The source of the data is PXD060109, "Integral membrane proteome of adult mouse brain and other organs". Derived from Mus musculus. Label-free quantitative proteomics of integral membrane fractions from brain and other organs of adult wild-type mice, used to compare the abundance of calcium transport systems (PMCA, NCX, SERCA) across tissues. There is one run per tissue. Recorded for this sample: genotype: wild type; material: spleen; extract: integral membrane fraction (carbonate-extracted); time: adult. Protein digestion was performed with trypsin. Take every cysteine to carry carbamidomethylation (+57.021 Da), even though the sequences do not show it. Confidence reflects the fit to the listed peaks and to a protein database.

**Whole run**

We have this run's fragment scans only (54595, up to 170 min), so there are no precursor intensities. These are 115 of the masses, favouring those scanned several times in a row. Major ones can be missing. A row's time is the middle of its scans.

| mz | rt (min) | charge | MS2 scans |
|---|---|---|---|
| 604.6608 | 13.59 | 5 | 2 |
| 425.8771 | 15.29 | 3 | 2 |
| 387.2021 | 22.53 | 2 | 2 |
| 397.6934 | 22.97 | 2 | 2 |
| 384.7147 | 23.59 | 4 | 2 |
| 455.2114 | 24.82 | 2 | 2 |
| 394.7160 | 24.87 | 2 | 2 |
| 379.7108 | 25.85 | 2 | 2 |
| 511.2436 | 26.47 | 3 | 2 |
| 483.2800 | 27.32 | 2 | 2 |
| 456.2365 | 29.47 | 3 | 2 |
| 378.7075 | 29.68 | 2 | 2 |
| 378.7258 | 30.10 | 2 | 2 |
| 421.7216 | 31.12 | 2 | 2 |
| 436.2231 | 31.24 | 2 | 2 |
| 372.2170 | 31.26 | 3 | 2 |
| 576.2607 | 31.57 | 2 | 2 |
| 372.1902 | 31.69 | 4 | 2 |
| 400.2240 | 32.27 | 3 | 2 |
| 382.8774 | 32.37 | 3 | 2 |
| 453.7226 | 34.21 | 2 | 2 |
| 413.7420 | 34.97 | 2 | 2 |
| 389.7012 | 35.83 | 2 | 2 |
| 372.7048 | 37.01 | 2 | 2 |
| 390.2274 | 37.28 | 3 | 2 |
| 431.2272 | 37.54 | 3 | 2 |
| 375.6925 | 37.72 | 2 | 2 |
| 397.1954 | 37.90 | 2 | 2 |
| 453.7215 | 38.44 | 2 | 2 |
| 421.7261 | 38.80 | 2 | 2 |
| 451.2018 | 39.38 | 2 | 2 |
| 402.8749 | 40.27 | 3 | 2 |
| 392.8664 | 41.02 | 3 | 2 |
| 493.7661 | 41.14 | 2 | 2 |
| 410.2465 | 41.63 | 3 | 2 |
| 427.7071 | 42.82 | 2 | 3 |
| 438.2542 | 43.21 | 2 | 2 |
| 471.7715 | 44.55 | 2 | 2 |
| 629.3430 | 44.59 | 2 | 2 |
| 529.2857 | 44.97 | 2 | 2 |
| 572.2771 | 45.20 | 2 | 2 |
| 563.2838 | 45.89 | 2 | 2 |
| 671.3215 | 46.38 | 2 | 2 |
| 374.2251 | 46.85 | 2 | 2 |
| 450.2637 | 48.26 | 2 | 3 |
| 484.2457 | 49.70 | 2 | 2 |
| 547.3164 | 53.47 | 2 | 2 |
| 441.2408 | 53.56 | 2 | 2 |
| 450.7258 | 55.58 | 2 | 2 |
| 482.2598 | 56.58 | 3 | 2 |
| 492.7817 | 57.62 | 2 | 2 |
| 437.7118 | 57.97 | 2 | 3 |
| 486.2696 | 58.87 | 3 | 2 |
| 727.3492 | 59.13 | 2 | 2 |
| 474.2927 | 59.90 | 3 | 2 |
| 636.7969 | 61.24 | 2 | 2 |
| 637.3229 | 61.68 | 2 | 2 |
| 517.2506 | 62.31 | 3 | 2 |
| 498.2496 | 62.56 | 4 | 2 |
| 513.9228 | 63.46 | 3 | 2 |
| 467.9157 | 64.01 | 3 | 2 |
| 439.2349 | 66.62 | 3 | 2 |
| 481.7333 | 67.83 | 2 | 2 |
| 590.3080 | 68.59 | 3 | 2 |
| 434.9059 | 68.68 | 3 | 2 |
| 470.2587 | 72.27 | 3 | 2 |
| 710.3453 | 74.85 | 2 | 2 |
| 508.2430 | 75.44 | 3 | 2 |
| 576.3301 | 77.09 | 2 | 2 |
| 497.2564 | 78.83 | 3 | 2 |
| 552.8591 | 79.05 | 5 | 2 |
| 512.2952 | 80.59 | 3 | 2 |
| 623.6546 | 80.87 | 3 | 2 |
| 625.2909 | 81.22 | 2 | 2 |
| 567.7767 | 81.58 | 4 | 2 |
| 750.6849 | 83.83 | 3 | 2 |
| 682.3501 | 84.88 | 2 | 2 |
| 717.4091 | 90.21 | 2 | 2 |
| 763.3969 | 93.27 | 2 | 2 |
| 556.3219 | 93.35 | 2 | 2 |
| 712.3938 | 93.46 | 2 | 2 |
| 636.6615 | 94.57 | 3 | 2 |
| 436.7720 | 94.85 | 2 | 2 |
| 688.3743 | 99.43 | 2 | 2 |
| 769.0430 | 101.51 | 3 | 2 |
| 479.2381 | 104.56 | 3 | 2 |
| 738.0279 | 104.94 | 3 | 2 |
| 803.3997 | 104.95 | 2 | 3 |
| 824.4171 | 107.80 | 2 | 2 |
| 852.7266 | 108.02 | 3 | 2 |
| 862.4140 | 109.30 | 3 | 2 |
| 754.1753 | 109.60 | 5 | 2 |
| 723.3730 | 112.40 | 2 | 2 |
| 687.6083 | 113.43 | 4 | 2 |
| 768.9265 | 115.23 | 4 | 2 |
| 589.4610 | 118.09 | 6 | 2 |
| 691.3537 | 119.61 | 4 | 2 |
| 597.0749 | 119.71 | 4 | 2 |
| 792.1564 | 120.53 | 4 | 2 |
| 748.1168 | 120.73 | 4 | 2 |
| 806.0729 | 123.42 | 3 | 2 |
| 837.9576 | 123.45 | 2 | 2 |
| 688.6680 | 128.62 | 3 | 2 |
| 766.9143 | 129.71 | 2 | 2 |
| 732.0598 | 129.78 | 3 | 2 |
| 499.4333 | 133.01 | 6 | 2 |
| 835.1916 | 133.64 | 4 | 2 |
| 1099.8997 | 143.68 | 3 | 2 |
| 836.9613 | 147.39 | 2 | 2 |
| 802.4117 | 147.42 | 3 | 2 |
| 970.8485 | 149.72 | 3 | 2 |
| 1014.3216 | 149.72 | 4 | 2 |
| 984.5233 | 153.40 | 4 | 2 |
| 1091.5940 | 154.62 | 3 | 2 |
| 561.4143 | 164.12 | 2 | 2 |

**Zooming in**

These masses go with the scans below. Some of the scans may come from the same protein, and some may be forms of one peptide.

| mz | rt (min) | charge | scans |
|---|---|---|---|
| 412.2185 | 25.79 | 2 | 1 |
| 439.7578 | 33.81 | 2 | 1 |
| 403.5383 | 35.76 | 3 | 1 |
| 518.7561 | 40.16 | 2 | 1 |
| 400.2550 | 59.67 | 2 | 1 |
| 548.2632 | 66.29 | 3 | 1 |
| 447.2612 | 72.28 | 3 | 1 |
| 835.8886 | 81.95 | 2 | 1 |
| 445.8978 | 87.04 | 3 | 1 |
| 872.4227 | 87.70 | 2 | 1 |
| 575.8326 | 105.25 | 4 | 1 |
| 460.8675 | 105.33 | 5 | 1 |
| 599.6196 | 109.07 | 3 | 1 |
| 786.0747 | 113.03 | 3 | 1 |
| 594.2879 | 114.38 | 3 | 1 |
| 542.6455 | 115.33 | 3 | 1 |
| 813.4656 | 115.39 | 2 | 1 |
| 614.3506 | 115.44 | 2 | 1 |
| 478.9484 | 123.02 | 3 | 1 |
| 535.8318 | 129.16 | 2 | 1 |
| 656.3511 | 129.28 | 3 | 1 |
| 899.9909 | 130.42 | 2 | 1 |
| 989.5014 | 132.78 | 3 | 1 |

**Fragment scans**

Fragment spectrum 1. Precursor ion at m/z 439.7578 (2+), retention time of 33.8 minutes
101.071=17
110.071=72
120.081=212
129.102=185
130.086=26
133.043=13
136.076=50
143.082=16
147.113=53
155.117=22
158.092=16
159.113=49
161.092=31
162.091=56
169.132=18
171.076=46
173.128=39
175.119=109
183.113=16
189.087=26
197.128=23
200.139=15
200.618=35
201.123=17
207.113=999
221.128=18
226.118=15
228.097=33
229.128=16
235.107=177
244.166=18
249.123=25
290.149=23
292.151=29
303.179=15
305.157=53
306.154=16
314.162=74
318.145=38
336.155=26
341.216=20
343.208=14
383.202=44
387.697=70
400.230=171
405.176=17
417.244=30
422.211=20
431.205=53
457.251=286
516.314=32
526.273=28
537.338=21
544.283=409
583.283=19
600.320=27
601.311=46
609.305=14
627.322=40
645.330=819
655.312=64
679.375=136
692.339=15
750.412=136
Fragment ions: y1 +R 175.119, y3 +IE 417.244, y4 +V 516.314, y5 +Y 679.375, y6 +A 750.412, b2 +KA 200.139, y1-NH3 158.092, b2-NH3 183.113, Y immonium 136.076
Candidates:
  KAYVIER | fairly high, 90%

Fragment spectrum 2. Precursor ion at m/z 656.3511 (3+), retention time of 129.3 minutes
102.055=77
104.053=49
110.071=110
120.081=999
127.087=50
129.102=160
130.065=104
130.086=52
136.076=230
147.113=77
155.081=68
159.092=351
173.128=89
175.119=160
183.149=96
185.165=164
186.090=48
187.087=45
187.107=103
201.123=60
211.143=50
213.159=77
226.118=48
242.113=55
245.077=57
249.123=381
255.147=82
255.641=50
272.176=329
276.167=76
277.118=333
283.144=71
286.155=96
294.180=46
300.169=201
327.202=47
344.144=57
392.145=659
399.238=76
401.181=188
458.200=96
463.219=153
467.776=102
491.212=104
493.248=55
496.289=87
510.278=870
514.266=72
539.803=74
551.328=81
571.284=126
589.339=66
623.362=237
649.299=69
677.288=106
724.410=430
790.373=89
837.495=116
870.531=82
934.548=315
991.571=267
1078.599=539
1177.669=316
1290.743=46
Fragment ions: y1 +R 175.119, y2 +T 276.167, y4 +PH 510.278, y4²⁺ 255.641, y5 +L 623.362, y6 +T 724.410, y7 +L 837.495, y8 +P 934.548, y8²⁺ 467.776, y9 +G 991.571, y9²⁺ 496.289, y10 +S 1078.599, y10²⁺ 539.803, y11 +V 1177.669, y11²⁺ 589.339, y12 +I 1290.743, b2 +FE 277.118, b3 +D 392.145, b4 +V 491.212, b5 +W 677.288, b6 +I 790.373, y4-NH3 493.248, a2 249.123, a4 463.219, a5 649.299, internal GP-CO 127.087, internal GP 155.081, internal PL-CO 183.149, internal IV-CO 185.165, internal VS 187.107, internal PL 211.143, internal IV 213.159, internal SGP 242.113, internal ED 245.077, internal WI-CO 272.176, internal VW 286.155, internal WI 300.169, internal EDV 344.144, internal VWI 399.238, internal DVW 401.181, internal DVWI 514.266, E immonium 102.055, H immonium 110.071, F immonium 120.081, W immonium 159.092
Candidates:
  FEDVWIVSGPLTLPHTR | high, 99%

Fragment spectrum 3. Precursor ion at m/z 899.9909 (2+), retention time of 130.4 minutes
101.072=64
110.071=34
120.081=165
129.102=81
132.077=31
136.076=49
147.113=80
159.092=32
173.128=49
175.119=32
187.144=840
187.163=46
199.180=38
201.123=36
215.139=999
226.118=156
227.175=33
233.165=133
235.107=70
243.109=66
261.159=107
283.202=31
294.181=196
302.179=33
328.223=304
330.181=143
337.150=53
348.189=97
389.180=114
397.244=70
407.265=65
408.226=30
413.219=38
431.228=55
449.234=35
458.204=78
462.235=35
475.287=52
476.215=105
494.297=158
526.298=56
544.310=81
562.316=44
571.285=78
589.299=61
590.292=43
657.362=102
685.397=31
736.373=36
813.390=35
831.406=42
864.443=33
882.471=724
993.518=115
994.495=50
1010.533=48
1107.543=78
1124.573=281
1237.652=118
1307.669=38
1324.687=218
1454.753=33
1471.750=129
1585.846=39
Fragment ions: y1 +K 147.113, y2 +F 294.181, y3 +I 407.265, y4 +S 494.297, y5 +Y 657.362, y7 +PQ 882.471, y8 +Q 1010.533, y9 +N 1124.573, y10 +I 1237.652, y11 +S 1324.687, y12 +F 1471.750, b2 +TI 215.139, b3 +I 328.223, b4 +F 475.287, y1-H2O 129.102, y9-NH3 1107.543, y11-NH3 1307.669, b5-H2O 544.310, a2 187.144, internal SI-CO 173.128, internal II-CO 199.180, internal SI 201.123, internal QP 226.118, internal II 227.175, internal IF-CO 233.165, internal FS 235.107, internal NQ 243.109, internal IF 261.159, internal IFS-H2O 330.181, internal IFS 348.189, internal PQY 389.180, internal FSIN 462.235, internal PQYS 476.215, internal PQYSI 589.299, Q immonium 101.072, F immonium 120.081, Y immonium 136.076
Candidates:
  TIIFSINQPQYSIFK | high, 99%

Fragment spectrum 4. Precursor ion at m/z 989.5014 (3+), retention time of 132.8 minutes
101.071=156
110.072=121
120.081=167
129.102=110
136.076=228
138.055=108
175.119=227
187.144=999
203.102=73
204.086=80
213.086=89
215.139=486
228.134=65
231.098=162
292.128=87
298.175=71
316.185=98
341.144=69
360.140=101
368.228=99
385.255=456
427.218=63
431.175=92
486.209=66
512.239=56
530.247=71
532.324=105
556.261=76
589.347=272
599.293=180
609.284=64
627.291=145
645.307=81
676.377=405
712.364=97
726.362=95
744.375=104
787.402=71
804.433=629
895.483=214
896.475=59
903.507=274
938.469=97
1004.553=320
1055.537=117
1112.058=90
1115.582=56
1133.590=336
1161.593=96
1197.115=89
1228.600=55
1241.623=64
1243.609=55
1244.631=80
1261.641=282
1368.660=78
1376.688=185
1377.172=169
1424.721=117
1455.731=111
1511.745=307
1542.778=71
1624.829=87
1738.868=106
Fragment ions: y1 +R 175.119, y3 +PL 385.255, y4 +F 532.324, y5 +G 589.347, y6 +S 676.377, y7 +Q 804.433, y8 +V 903.507, y9 +T 1004.553, y10 +E 1133.590, y11 +Q 1261.641, y12 +Y 1424.721, y13 +S 1511.745, y14 +I 1624.829, y15 +N 1738.868, y16²⁺ +H 938.469, y19²⁺ +LSF 1112.058, y20²⁺ +V 1161.593, y21²⁺ +A 1197.115, y24²⁺ +TEE 1376.688, b2 +TL 215.139, b3 +T 316.185, b6 +EEA 645.307, b7 +V 744.375, b13 1455.731, b14 +S 1542.778, y3-NH3 368.228, y7-NH3 787.402, y10-H2O 1115.582, y11-NH3 1244.631, b3-H2O 298.175, b4-H2O 427.218, b5-H2O 556.261, b6-H2O 627.291, b7-H2O 726.362, a2 187.144, internal TE-CO 203.102, internal TE-H2O 213.086, internal NI 228.134, internal TE 231.098, internal YQ 292.128, internal TEE 360.140, internal TEEA 431.175, internal SFHN 486.209, Q immonium 101.071, H immonium 110.072, F immonium 120.081, Y immonium 136.076
Candidates:
  TLTEEAVLSFHNISYQETVQSGFPLR | high, 99%

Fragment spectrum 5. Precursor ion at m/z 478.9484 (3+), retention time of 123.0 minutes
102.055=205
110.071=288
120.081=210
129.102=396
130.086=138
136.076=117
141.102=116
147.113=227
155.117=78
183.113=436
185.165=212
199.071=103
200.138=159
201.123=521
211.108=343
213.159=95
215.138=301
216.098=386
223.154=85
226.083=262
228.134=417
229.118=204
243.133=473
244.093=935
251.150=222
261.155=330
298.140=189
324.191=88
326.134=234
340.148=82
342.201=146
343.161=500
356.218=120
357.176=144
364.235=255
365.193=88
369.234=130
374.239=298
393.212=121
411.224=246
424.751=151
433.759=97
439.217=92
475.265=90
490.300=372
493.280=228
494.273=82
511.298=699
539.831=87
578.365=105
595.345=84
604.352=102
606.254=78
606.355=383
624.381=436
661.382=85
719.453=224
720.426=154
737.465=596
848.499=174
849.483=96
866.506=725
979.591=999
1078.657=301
Fragment ions: y1 +K 147.113, y2 +N 261.155, y3 +L 374.239, y4 +H 511.298, y5 +L 624.381, y6 +L 737.465, y6²⁺ 369.234, y7 +E 866.506, y7²⁺ 433.759, y8 +L 979.591, y8²⁺ 490.300, y9 +V 1078.657, y9²⁺ 539.831, y10²⁺ +E 604.352, y11²⁺ +N 661.382, b2 +IN 228.134, b3 +E 357.176, y1-H2O 129.102, y1-NH3 130.086, y4-NH3 494.273, y7-H2O 848.499, y7-NH3 849.483, y7-H2O²⁺ 424.751, y10-H2O²⁺ 595.345, b2-NH3 211.108, b3-NH3 340.148, b4-NH3 439.217, a2 200.138, internal VL-CO 185.165, internal EV-CO 201.123, internal VL 213.159, internal LE-CO 215.138, internal NE-CO 216.098, internal LH-CO 223.154, internal NE-H2O 226.083, internal EV 229.118, internal LE 243.133, internal NE 244.093, internal LH 251.150, internal EVL-H2O 324.191, internal EVL 342.201, internal NEV 343.161, internal LEL 356.218, internal LLH 364.235, internal HLN 365.193, internal ELLH 493.280, E immonium 102.055, H immonium 110.071
Candidates:
  INEVLELLHLNK | high, 99%

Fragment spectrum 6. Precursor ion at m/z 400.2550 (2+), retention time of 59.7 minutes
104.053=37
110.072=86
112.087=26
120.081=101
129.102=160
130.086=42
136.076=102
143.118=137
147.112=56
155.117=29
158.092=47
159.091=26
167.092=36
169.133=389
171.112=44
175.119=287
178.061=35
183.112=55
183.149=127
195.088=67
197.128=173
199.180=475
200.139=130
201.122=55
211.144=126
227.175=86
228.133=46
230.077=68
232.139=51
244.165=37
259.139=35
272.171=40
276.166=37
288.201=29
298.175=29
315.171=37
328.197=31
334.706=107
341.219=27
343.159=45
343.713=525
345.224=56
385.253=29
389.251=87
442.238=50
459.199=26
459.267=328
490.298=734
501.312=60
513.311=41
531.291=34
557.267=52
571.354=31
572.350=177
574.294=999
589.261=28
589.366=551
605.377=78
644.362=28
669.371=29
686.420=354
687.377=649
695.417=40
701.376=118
Fragment ions: y1 +R 175.119, y2 +T 276.166, y3 +I 389.251, y4 +T 490.298, y5 +V 589.366, y6 +P 686.420, y6²⁺ 343.713, b2 +LP 211.144, y1-NH3 158.092, y2-NH3 259.139, y5-H2O 571.354, y6-H2O²⁺ 334.706, a2 183.149, internal PVT 298.175, R-NH3 immonium 112.087
Candidates:
  LPVTITR | high, 99%

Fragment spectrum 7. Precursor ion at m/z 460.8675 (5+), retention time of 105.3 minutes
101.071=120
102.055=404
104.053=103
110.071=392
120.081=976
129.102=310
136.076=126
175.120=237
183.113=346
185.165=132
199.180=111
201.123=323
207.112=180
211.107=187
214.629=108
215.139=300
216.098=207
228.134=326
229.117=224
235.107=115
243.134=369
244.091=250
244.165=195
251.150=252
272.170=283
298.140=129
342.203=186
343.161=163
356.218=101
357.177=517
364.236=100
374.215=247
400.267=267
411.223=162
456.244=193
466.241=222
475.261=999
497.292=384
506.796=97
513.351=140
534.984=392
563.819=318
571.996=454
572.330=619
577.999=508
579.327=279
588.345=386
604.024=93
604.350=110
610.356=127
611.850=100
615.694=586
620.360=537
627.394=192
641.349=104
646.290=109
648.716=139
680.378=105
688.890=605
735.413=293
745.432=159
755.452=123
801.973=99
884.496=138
Compared with scan 5, this peptide measures about 865.48 Da heavier. The peaks in common include scan 5's b2 and b3. Moved by the same mass, divided by the ion's charge: that scan's y6²⁺ to 801.973 (y13²⁺ here).
Fragment ions: y1 +R 175.120, y2 +P 272.170, y3 +K 400.267, y4 +I 513.351, y5 +N 627.394, y6 +Q 755.452, y7 +E 884.496, y8²⁺ +K 506.796, y9²⁺ +N 563.819, y10²⁺ +L 620.360, y11²⁺ +H 688.890, y12²⁺ +L 745.432, y12³⁺ 497.292, y13²⁺ +L 801.973, y13³⁺ 534.984, y14³⁺ +E 577.999, y15³⁺ +L 615.694, y16³⁺ +V 648.716, b2 +IN 228.134, b3 +E 357.177, b4 +V 456.244, y10-NH3²⁺ 611.850, y11-NH3²⁺ 680.378, b2-NH3 211.107, b10-NH3²⁺ 579.327, internal EV-CO 201.123, internal LE-CO 215.139, internal NE-CO 216.098, internal EV 229.117, internal LE 243.134, internal NE 244.091, internal LH 251.150, internal EVL 342.203, internal NEV 343.161, internal LEL 356.218, internal LLH 364.236, Q immonium 101.071, E immonium 102.055, H immonium 110.071
Candidates:
  INEVLELLHLNKEQNIKPR | high, 99%

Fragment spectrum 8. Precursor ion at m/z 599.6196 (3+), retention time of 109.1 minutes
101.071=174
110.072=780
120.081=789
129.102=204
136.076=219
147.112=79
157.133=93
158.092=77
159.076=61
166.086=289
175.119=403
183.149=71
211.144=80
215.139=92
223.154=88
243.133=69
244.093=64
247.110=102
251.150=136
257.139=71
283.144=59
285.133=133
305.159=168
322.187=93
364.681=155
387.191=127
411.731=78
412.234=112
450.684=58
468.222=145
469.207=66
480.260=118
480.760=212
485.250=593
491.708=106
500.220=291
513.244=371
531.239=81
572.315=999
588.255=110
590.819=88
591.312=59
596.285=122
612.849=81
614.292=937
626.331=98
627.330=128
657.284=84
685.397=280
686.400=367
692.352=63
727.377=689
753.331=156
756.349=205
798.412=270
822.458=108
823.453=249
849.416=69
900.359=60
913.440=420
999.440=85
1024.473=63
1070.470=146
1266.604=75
Fragment ions: y1 +R 175.119, y2 +F 322.187, y3 +Y 485.250, y4 +E 614.292, y5 +L 727.377, y6 +A 798.412, y7 +D 913.440, y11 1266.604, b2 +VM(+15.99) 247.110, b4 +FH 531.239, b5 +G 588.255, b7 +PA 756.349, b9 +QD 999.440, b9²⁺ 500.220, b10 +A 1070.470, y1-NH3 158.092, y2-NH3 305.159, y3-NH3 468.222, y4-H2O 596.285, y8-NH3 1024.473, b7-CH4SO 692.352, b9-NH3²⁺ 491.708, internal LE-CO 215.139, internal LE 243.133, internal QD 244.093, internal FH-CO 257.139, internal FH 285.133, Q immonium 101.071, H immonium 110.072, F immonium 120.081, Y immonium 136.076
Candidates:
  VM(+15.99)FHGPAQDALEYFR | high, 99%

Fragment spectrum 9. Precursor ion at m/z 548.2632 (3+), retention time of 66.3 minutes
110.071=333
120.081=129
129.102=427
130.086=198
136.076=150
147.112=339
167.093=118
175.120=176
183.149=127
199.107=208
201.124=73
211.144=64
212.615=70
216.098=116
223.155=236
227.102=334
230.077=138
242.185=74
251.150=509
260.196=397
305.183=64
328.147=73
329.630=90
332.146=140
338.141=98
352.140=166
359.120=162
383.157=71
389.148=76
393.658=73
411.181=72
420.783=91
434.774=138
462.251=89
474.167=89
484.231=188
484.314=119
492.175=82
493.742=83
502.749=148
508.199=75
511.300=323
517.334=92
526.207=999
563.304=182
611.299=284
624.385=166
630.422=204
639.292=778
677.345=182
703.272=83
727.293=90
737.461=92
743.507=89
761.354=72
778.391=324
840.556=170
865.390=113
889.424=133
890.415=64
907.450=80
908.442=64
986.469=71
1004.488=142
Fragment ions: y1 +K 147.112, y2 +L 260.196, y4 +SD 462.251, y5 +T 563.304, y6 +N 677.345, y7 +T 778.391, y9 +PE 1004.488, y9²⁺ 502.749, b2 +HL 251.150, b3 +C 411.181, b4 +D 526.207, b5 +L 639.292, b7 +PE 865.390, y1-H2O 129.102, y1-NH3 130.086, y2-H2O 242.185, y8-H2O 889.424, y8-NH3 890.415, y9-H2O 986.469, y9-H2O²⁺ 493.742, b4-H2O 508.199, a2 223.155, a5 611.299, internal LP-CO 183.149, internal PE-CO 199.107, internal LP 211.144, internal TN 216.098, internal PE 227.102, internal PET 328.147, internal LCD 389.148, H immonium 110.071
Candidates:
  HLCDLPETNTSDLK | high, 99%

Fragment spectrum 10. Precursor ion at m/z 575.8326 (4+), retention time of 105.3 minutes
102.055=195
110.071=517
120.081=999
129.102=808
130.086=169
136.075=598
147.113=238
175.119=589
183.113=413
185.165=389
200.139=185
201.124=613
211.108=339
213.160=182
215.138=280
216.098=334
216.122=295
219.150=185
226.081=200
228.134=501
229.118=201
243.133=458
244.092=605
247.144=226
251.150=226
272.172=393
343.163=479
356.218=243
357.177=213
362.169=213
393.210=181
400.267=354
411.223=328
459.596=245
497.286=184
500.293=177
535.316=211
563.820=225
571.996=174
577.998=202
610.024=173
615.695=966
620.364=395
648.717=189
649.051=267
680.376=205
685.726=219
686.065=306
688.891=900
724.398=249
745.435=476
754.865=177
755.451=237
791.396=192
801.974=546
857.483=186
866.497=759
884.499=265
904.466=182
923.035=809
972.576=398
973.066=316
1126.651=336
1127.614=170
The same neutral mass as scan 7, in a different charge state and at about the same time. Shared peaks include scan 7's y10²⁺, y11²⁺, y12²⁺, y12³⁺, y13²⁺, y14³⁺, y15³⁺ and y16³⁺.
Fragment ions: y1 +R 175.119, y2 +P 272.172, y3 +K 400.267, y6 +QNI 755.451, y7 +E 884.499, y9²⁺ +NK 563.820, y10²⁺ +L 620.364, y11²⁺ +H 688.891, y11³⁺ 459.596, y12²⁺ +L 745.435, y12³⁺ 497.286, y13²⁺ +L 801.974, y14²⁺ +E 866.497, y14³⁺ 577.998, y15²⁺ +L 923.035, y15³⁺ 615.695, y16²⁺ +V 972.576, y16³⁺ 648.717, b2 +IN 228.134, b3 +E 357.177, y11-NH3²⁺ 680.376, y14-H2O²⁺ 857.483, b2-NH3 211.108, a2 200.139, internal VL-CO 185.165, internal EV-CO 201.124, internal VL 213.160, internal LE-CO 215.138, internal NE-CO 216.098, internal NE-H2O 226.081, internal EV 229.118, internal LE 243.133, internal NE 244.092, internal LH 251.150, internal NEV 343.163, internal LEL 356.218, E immonium 102.055, H immonium 110.071, y16³⁺+i 649.051
Candidates:
  INEVLELLHLNKEQNIKPR | high, 99%

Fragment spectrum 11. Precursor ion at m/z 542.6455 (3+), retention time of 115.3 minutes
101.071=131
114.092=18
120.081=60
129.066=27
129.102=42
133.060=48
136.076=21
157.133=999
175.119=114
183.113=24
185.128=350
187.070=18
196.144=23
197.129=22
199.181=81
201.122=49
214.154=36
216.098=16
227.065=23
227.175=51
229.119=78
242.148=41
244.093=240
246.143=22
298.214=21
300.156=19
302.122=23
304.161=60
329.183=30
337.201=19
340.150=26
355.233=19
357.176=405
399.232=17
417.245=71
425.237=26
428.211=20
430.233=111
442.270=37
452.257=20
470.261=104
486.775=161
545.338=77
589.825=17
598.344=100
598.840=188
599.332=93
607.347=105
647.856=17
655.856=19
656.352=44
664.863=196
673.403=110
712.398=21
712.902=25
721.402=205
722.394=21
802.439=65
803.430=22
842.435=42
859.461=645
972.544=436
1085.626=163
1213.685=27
Fragment ions: y1 +R 175.119, y2 +E 304.161, y3 +L 417.245, y4 +K 545.338, y5 +Q 673.403, y5²⁺ 337.201, y6 +E 802.439, y7 +G 859.461, y7²⁺ 430.233, y8 +L 972.544, y8²⁺ 486.775, y9 +L 1085.626, y10 +Q 1213.685, y10²⁺ 607.347, y11²⁺ +D 664.863, y12²⁺ +L 721.402, b2 +AI 185.128, b3 +L 298.214, y3-H2O 399.232, y7-NH3 842.435, y10-H2O²⁺ 598.344, y10-NH3²⁺ 598.840, y11-H2O²⁺ 655.856, y11-NH3²⁺ 656.352, y12-H2O²⁺ 712.398, a2 157.133, internal GE 187.070, internal IL-CO 199.181, internal LD-CO 201.122, internal QL-CO 214.154, internal DQ-CO 216.098, internal IL 227.175, internal LD 229.119, internal QL 242.148, internal DQ 244.093, internal LGE 300.156, internal QLL 355.233, internal LDQ 357.176, internal LGEQ 428.211, internal ILDQ 470.261, Q immonium 101.071, y12-H2O²⁺+i 712.902
Candidates:
  AILDQLLGEQKLER | high, 99%

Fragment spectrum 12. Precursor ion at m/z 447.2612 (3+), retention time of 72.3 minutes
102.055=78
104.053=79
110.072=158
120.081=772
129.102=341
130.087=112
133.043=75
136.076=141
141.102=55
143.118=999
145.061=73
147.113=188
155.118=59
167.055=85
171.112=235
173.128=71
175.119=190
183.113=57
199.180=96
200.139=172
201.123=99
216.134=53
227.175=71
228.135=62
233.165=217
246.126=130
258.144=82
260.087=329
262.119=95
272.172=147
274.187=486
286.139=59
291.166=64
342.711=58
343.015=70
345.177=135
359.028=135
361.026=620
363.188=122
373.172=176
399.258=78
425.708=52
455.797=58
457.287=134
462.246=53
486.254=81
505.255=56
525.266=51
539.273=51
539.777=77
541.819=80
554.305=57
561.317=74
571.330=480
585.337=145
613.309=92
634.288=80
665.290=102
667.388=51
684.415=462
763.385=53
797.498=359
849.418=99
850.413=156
Fragment ions: y1 +R 175.119, y2 +P 272.172, y4 +GK 457.287, y5 +N 571.330, y6 +I 684.415, y6²⁺ 342.711, y7 +L 797.498, y8²⁺ +I 455.797, y10²⁺ +GD 541.819, y11²⁺ +S 585.337, b2 +GL 171.112, b3 +S 258.144, y5-NH3 554.305, y6-NH3 667.388, b6-H2O 525.266, a2 143.118, internal SGD 260.087, internal GDI 286.139, internal LSGD 373.172
Candidates:
  GLSGDILINGKPR | high, 99%

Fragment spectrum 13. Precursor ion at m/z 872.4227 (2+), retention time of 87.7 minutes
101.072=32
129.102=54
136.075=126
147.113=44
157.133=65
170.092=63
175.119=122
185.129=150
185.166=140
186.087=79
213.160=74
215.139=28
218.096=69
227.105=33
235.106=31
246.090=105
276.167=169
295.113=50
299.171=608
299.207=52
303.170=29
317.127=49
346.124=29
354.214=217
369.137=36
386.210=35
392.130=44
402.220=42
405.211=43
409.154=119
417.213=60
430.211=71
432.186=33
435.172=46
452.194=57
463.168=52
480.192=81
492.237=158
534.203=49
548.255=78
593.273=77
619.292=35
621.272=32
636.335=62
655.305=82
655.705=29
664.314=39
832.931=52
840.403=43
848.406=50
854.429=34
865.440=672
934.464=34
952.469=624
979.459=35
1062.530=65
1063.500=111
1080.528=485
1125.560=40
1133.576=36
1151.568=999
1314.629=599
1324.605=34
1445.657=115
Fragment ions: y1 +R 175.119, y2 +T 276.167, y3 +E 405.211, y4 +S 492.237, y5 +Y 655.305, y7 +PL 865.440, y8 +S 952.469, y9 +Q 1080.528, y10 +A 1151.568, y11 +Y 1314.629, y12 +M 1445.657, b2 +LA 185.129, b3 +N 299.171, b4 +M 430.211, b5 +Y 593.273, b6 +A 664.314, y7-NH3 848.406, y8-H2O 934.464, y9-H2O 1062.530, y9-NH3 1063.500, a2 157.133, a4 402.220, internal AN 186.087, internal NM-CO 218.096, internal YA 235.106, internal NM 246.090, internal MY 295.113, internal ANM 317.127, internal NMY 409.154, internal ANMY 480.192, Q immonium 101.072, Y immonium 136.075
Candidates:
  LANMYAQSPLYSETR | high, 99%

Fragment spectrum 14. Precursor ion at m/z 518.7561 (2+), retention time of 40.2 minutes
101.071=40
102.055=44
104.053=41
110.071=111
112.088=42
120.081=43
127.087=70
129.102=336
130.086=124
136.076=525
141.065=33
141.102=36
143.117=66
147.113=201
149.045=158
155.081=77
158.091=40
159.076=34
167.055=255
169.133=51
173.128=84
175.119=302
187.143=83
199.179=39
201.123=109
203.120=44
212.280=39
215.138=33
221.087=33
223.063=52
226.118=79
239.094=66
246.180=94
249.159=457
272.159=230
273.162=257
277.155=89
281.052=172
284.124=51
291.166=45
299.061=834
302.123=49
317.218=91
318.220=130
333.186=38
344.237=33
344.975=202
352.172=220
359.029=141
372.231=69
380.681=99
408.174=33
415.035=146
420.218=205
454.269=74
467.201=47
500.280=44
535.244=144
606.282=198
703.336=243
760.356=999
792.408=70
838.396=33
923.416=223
Fragment ions: y1 +R 175.119, y3 +AS 333.186, y4 +S 420.218, y5 +D 535.244, y6 +A 606.282, y7 +P 703.336, y7²⁺ 352.172, y8 +G 760.356, y8²⁺ 380.681, y9 +Y 923.416, b2 +IY 277.155, y1-NH3 158.091, a2 249.159, internal GP-CO 127.087, internal SA-H2O 141.065, internal GP 155.081, internal SA 159.076, internal GPA 226.118, internal PAD 284.124, R-NH3 immonium 112.088, Y immonium 136.076
Candidates:
  IYGPADSASR | high, 99%

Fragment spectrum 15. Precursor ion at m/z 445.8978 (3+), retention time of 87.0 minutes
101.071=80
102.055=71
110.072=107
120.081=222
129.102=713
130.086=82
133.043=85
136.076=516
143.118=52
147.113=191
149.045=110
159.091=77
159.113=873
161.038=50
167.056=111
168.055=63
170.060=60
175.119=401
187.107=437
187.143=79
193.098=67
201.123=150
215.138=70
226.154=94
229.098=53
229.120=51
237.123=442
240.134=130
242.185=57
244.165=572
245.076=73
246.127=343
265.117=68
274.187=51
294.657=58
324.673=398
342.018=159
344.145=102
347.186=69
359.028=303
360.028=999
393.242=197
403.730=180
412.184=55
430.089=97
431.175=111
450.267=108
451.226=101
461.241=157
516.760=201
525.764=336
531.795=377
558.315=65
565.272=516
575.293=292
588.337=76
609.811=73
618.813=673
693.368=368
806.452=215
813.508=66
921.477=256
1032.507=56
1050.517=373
Fragment ions: y1 +R 175.119, y3 +FE 451.226, y4 +N 565.272, y5 +K 693.368, y5²⁺ 347.186, y6 +L 806.452, y6²⁺ 403.730, y7 +D 921.477, y7²⁺ 461.241, y8 +E 1050.517, y8²⁺ 525.764, y9²⁺ +V 575.293, y10²⁺ +S 618.813, b2 +VS 187.107, y8-H2O 1032.507, y8-H2O²⁺ 516.760, y10-H2O²⁺ 609.811, a2 159.113, internal VE-CO 201.123, internal VE 229.120, internal LK 242.185, internal ED 245.076, internal VED 344.145, internal SVED 431.175, E immonium 102.055, F immonium 120.081
Candidates:
  VSVEDLKNFER | fairly high, 90%

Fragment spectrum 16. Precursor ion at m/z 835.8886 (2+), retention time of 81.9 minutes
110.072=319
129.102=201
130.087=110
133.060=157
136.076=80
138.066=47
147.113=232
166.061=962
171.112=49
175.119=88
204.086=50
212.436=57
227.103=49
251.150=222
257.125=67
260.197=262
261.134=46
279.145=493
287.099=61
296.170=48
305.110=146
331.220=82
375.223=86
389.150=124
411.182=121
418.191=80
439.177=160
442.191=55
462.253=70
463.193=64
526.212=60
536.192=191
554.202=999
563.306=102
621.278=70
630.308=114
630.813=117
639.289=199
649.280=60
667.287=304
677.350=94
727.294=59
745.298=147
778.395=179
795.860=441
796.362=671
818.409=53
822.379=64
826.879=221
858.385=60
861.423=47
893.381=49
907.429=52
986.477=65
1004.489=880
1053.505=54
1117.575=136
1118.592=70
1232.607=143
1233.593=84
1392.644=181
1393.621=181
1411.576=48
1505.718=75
Compared with scan 9, this peptide measures about 27.99 Da heavier. Recurring here: scan 9's y1, y2, y4, y5, y6, y7 and y9. Shifted by that mass: that scan's b2 to 279.145, b3 to 439.177, b4 to 554.202, b5 to 667.287, b7 to 893.381.
Fragment ions: y1 +K 147.113, y2 +L 260.197, y3 +D 375.223, y4 +S 462.253, y5 +T 563.306, y6 +N 677.350, y7 +T 778.395, y8 +E 907.429, y9 +P 1004.489, y10 +L 1117.575, y11 +D 1232.607, y12 +C 1392.644, y13 +L 1505.718, b1 +(+27.99)-H 166.061, b2 +L 279.145, b3 +C 439.177, b4 +D 554.202, b5 +L 667.287, b7 +PE 893.381, b12 1411.576, y1-H2O 129.102, y1-NH3 130.087, y9-H2O 986.477, b2-H2O 261.134, b4-H2O 536.192, b5-H2O 649.280, a1 138.066, a2 251.150, a3 411.182, a5 639.289, prec-H2O²⁺ 826.879, internal PE 227.103, internal LCD 389.150, internal PETN 442.191, H immonium 110.072
Candidates:
  (+27.99)-HLCDLPETNTSDLK | fairly high, 90%

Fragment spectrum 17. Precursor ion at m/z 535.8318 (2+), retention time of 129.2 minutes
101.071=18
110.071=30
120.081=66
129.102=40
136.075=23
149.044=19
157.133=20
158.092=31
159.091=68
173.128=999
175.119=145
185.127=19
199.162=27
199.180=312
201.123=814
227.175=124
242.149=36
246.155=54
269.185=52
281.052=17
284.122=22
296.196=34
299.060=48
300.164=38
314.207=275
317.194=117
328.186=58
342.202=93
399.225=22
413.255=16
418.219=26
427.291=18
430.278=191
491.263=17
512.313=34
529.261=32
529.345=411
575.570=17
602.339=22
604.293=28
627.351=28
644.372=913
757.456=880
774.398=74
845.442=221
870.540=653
Fragment ions: y1 +R 175.119, y2 +A 246.155, y3 +A 317.194, y4 +L 430.278, y5 +V 529.345, y6 +D 644.372, y7 +L 757.456, y8 +L 870.540, b2 +SL 201.123, b3 +L 314.207, b4 +L 427.291, y1-NH3 158.092, y3-NH3 300.164, y4-NH3 413.255, y5-NH3 512.313, y6-NH3 627.351, b3-H2O 296.196, a2 173.128, internal LA-CO 157.133, internal LA 185.127, internal LL-CO 199.180, internal LL 227.175, internal LDV 328.186, internal LLD 342.202, internal DVLA 399.225
Candidates:
  SLLLDVLAAR | high, 99%

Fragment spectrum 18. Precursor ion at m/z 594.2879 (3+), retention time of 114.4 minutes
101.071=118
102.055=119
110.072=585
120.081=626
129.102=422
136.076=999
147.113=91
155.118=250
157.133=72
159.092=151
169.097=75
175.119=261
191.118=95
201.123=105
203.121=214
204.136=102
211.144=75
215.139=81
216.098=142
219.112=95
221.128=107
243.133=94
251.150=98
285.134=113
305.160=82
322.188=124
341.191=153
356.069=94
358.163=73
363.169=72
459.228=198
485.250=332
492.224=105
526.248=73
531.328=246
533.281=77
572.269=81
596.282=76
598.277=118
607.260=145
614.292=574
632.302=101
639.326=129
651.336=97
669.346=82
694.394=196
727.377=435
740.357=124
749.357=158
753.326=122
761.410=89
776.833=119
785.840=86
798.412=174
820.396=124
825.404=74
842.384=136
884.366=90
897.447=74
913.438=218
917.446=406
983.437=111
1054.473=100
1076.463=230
Relative to scan 8, this peptide measures about 16.00 Da lighter. Shared peaks include scan 8's y1, y2, y3, y4, y5, y6 and y7. Moved by the same mass, divided by the ion's charge: scan 8's b5 to 572.269, b7 to 740.357, b9 to 983.437, b9²⁺ to 492.224, b10 to 1054.473.
Fragment ions: y1 +R 175.119, y2 +F 322.188, y3 +Y 485.250, y3²⁺ 243.133, y4 +E 614.292, y5 +L 727.377, y6 +A 798.412, y7 +D 913.438, b5 572.269, b7 +PA 740.357, b9 +QD 983.437, b9²⁺ 492.224, b10 +A 1054.473, y2-NH3 305.160, y4-H2O 596.282, a2 203.121, internal PA 169.097, internal FH 285.134, Q immonium 101.071, E immonium 102.055, H immonium 110.072, F immonium 120.081, Y immonium 136.076
Candidates:
  VMFHGPAQDALEYFR | high, 99%
Probable co-eluting peptide: KLAFAYLEDLHSEFDEQHGK, 4+, precursor 595.04. Ions: y1 147.113, y2 204.136, y3 341.191, b5 531.328, b6 694.394, y9 1076.463

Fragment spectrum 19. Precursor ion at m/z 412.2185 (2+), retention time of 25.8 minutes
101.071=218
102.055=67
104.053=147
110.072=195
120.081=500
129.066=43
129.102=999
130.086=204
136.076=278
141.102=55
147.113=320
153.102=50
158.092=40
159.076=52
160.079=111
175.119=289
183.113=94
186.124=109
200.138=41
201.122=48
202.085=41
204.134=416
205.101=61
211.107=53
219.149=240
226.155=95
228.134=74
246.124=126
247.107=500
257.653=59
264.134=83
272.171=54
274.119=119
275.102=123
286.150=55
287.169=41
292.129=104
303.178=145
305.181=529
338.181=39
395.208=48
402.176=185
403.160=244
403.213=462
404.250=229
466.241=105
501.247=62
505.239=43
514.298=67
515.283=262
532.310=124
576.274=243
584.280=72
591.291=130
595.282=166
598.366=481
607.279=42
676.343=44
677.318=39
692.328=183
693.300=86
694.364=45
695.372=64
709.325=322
Fragment ions: y1 +K 147.113, y2 +G 204.134, y3 +T 305.181, y4 +V 404.250, y5 +Q 532.310, y6 +Y 695.372, b2 +QY 292.129, b6 677.318, y1-H2O 129.102, y1-NH3 130.086, y2-H2O 186.124, y3-H2O 287.169, y5-H2O 514.298, y5-NH3 515.283, y5-H2O²⁺ 257.653, b2-H2O 274.119, b2-NH3 275.102, b3-H2O 402.176, b3-NH3 403.160, b4-H2O 501.247, a1 101.071, a2 264.134, prec-H2O²⁺ 403.213, internal TG 159.076, internal VT-H2O 183.113, internal QV-CO 200.138, internal VT 201.122, internal QV 228.134, Y immonium 136.076
Candidates:
  QYQVTGK | high, 99%

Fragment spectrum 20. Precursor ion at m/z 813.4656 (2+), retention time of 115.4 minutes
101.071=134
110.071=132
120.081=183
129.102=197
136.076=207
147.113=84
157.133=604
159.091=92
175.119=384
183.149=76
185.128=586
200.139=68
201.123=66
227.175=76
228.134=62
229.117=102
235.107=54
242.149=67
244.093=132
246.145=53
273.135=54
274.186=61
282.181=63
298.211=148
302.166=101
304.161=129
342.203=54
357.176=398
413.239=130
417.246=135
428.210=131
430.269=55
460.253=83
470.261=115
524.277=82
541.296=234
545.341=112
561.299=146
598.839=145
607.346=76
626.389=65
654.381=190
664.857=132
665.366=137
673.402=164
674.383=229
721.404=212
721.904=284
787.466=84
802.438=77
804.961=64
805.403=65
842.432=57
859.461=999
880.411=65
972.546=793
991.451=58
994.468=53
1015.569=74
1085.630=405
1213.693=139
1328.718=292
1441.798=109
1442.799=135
The same neutral mass as scan 11, in a different charge state and at about the same time. The peaks in common include that scan's y6, y7, y8, y9, y10, y10²⁺, y11²⁺ and y12²⁺.
Fragment ions: y1 +R 175.119, y2 +E 304.161, y3 +L 417.246, y4 +K 545.341, y5 +Q 673.402, y6 +E 802.438, y7 +G 859.461, y8 +L 972.546, y9 +L 1085.630, y10 +Q 1213.693, y10²⁺ 607.346, y11 +D 1328.718, y11²⁺ 664.857, y12 +L 1441.798, y12²⁺ 721.404, b2 +AI 185.128, b3 +L 298.211, b4 +D 413.239, b5 +Q 541.296, b6 +L 654.381, y7-NH3 842.432, y10-NH3²⁺ 598.839, b5-NH3 524.277, a2 157.133, a6 626.389, internal LD-CO 201.123, internal IL 227.175, internal LD 229.117, internal QL 242.149, internal DQ 244.093, internal ILD 342.203, internal LDQ 357.176, internal LGEQ 428.210, internal ILDQ 470.261, Q immonium 101.071, y12²⁺+i 721.904, y12+i 1442.799
Candidates:
  AILDQLLGEQKLER | high, 99%

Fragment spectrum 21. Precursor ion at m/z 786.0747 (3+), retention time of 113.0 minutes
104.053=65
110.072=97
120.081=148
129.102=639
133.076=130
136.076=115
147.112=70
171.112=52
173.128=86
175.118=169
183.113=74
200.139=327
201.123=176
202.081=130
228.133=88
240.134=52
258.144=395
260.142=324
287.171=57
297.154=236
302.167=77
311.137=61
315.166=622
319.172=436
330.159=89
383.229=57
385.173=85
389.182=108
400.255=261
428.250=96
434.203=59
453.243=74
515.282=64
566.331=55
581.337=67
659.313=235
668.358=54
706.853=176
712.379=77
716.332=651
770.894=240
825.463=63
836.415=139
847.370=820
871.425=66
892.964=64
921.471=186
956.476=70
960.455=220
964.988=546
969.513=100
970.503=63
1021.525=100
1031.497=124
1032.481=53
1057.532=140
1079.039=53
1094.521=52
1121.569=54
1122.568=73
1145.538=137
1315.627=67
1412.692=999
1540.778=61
Fragment ions: y1 +R 175.118, y3 +GS 319.172, y4 +D 434.203, y6 +PQ 659.313, y6²⁺ 330.159, y7 +G 716.332, y8 +M 847.370, y9 +I 960.455, y10 +A 1031.497, y11 +N 1145.538, y13 +GL 1315.627, y14 +P 1412.692, y14²⁺ 706.853, y15 +K 1540.778, y15²⁺ 770.894, y16²⁺ +M 836.415, y17²⁺ +I 892.964, y18²⁺ +G 921.471, y19²⁺ +S 964.988, y20²⁺ +I 1021.525, b2 +LS 201.123, b3 +N 315.166, b4 +I 428.250, b5 +S 515.282, y19-NH3²⁺ 956.476, b2-H2O 183.113, b3-H2O 297.154, b7-NH3 668.358, a2 173.128, a3 287.171, a4 400.255, internal GI 171.112, internal NI-CO 200.139, internal SN 202.081, internal NI 228.133, internal ISG-H2O 240.134, internal ISG 258.144, internal MK 260.142, internal SGIM 389.182, internal PGLNA 453.243, internal PGLNAI 566.331, M immonium 104.053
Candidates:
  LSNISGIMKPGLNAIMGPQDGSR | high, 99%

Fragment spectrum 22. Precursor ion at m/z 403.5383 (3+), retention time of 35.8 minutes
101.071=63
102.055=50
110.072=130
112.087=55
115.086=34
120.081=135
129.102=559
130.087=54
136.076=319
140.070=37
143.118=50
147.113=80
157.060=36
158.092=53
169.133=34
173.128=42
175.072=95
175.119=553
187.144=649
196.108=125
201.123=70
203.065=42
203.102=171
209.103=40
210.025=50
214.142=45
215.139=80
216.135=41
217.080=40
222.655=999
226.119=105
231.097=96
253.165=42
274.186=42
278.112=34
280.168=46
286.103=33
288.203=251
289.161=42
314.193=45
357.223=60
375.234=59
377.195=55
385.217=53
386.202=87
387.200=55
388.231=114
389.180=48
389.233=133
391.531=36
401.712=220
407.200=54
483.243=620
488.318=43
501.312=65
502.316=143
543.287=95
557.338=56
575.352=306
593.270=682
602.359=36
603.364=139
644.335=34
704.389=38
Fragment ions: y1 +R 175.119, y3²⁺ +IR 222.655, y4²⁺ +D 280.168, y6²⁺ +NE 401.712, y7²⁺ +Y 483.243, y1-NH3 158.092, y2-NH3 314.193, y3-NH3²⁺ 214.142, b2-H2O 226.119, b3-H2O 389.180, a2 216.135, internal DIR 385.217, E immonium 102.055, R-NH3 immonium 112.087, Y immonium 136.076
Candidates:
  (+27.99)-SKYNEDIRR | medium, 75%
  S(+27.99)KYNEDIRR | very low, 15%
  something unlisted | very low, 10%
The peaks do not settle the modification site.

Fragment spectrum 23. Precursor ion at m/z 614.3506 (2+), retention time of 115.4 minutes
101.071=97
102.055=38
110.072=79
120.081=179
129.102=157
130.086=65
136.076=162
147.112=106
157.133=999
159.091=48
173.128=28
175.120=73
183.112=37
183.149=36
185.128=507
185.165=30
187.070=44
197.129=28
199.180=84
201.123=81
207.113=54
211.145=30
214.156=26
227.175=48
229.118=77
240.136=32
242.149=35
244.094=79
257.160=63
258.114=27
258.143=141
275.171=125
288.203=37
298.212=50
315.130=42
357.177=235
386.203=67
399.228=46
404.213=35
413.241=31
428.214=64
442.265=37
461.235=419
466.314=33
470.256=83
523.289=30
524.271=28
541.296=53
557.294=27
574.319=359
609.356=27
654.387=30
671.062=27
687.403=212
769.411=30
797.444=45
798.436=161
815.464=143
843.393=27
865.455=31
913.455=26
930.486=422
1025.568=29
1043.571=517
Compared with scan 11, this peptide measures about 398.23 Da lighter. The peaks in common include scan 11's b2 and b3. Shifted by that mass: that scan's y4 to 147.112 (y1 here), y5 to 275.171 (y2 here), y6 to 404.213 (y3 here), y7 to 461.235 (y4 here), y8 to 574.319 (y5 here).
Fragment ions: y1 +K 147.112, y2 +Q 275.171, y3 +E 404.213, y4 +G 461.235, y5 +L 574.319, y6 +L 687.403, y7 +Q 815.464, y8 +D 930.486, y9 +L 1043.571, b2 +AI 185.128, b3 +L 298.212, b4 +D 413.241, b5 +Q 541.296, b6 +L 654.387, y1-H2O 129.102, y1-NH3 130.086, y2-H2O 257.160, y2-NH3 258.143, y3-H2O 386.203, y5-NH3 557.294, y7-H2O 797.444, y7-NH3 798.436, y7-H2O²⁺ 399.228, y8-NH3 913.455, y9-H2O 1025.568, b5-H2O 523.289, b5-NH3 524.271, a2 157.133, internal GE 187.070, internal IL-CO 199.180, internal LD-CO 201.123, internal QL-CO 214.156, internal IL 227.175, internal LD 229.118, internal QL 242.149, internal DQ 244.094, internal GEQ 315.130, internal LDQ 357.177, internal LGEQ 428.214, Q immonium 101.071, E immonium 102.055
Candidates:
  AILDQLLGEQK | high, 99%

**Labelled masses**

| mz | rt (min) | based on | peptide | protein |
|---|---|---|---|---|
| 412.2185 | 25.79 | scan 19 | QYQVTGK | Abcg3 |
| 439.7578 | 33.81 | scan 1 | KAYVIER | Abcg3 |
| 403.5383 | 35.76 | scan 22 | (+27.99)-SKYNEDIRR (site uncertain) | Fis1 |
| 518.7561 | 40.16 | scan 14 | IYGPADSASR | Plxdc2 |
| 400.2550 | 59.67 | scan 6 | LPVTITR | Abcg3 |
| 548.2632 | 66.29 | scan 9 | HLCDLPETNTSDLK | Abcg3 |
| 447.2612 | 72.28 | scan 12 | GLSGDILINGKPR | Abcg3 |
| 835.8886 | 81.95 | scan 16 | (+27.99)-HLCDLPETNTSDLK | Abcg3 |
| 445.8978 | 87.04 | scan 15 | VSVEDLKNFER | Fis1 |
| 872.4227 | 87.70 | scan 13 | LANMYAQSPLYSETR | Abcg3 |
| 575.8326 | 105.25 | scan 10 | INEVLELLHLNKEQNIKPR | Abcg3 |
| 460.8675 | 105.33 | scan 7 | INEVLELLHLNKEQNIKPR | Abcg3 |
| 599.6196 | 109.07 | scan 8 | VM(+15.99)FHGPAQDALEYFR | Abcg3 |
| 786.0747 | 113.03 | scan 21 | LSNISGIMKPGLNAIMGPQDGSR | Abcg3 |
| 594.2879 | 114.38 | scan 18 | VMFHGPAQDALEYFR | Abcg3 |
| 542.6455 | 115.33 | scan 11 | AILDQLLGEQKLER | Abcg3 |
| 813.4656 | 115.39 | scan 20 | AILDQLLGEQKLER | Abcg3 |
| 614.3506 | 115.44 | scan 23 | AILDQLLGEQK | Abcg3 |
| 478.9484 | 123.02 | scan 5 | INEVLELLHLNK | Abcg3 |
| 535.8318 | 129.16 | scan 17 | SLLLDVLAAR | Abcg3 |
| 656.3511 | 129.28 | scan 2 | FEDVWIVSGPLTLPHTR | Exog |
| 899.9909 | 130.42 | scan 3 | TIIFSINQPQYSIFK | Abcg3 |
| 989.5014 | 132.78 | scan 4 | TLTEEAVLSFHNISYQETVQSGFPLR | Abcg3 |

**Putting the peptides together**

- Scans 1, 3, 4, 5, 6, 7, 8, 9, 10, 11, 12, 13, 16, 17, 18, 19, 20, 21 and 23: 15 peptides of ATP-binding cassette sub-family G member 3 (Abcg3, Q99P81). These scans cover residues 16-55, 57-96, 101-113, 148-154, 161-179, 230-244, 257-271 and 318-353 of its 650 residues.
- Scans 15 and 22: 2 peptides of Mitochondrial fission 1 protein (Fis1, Q9CQ92). These scans cover residues 9-19 and 45-53 of its 152 residues.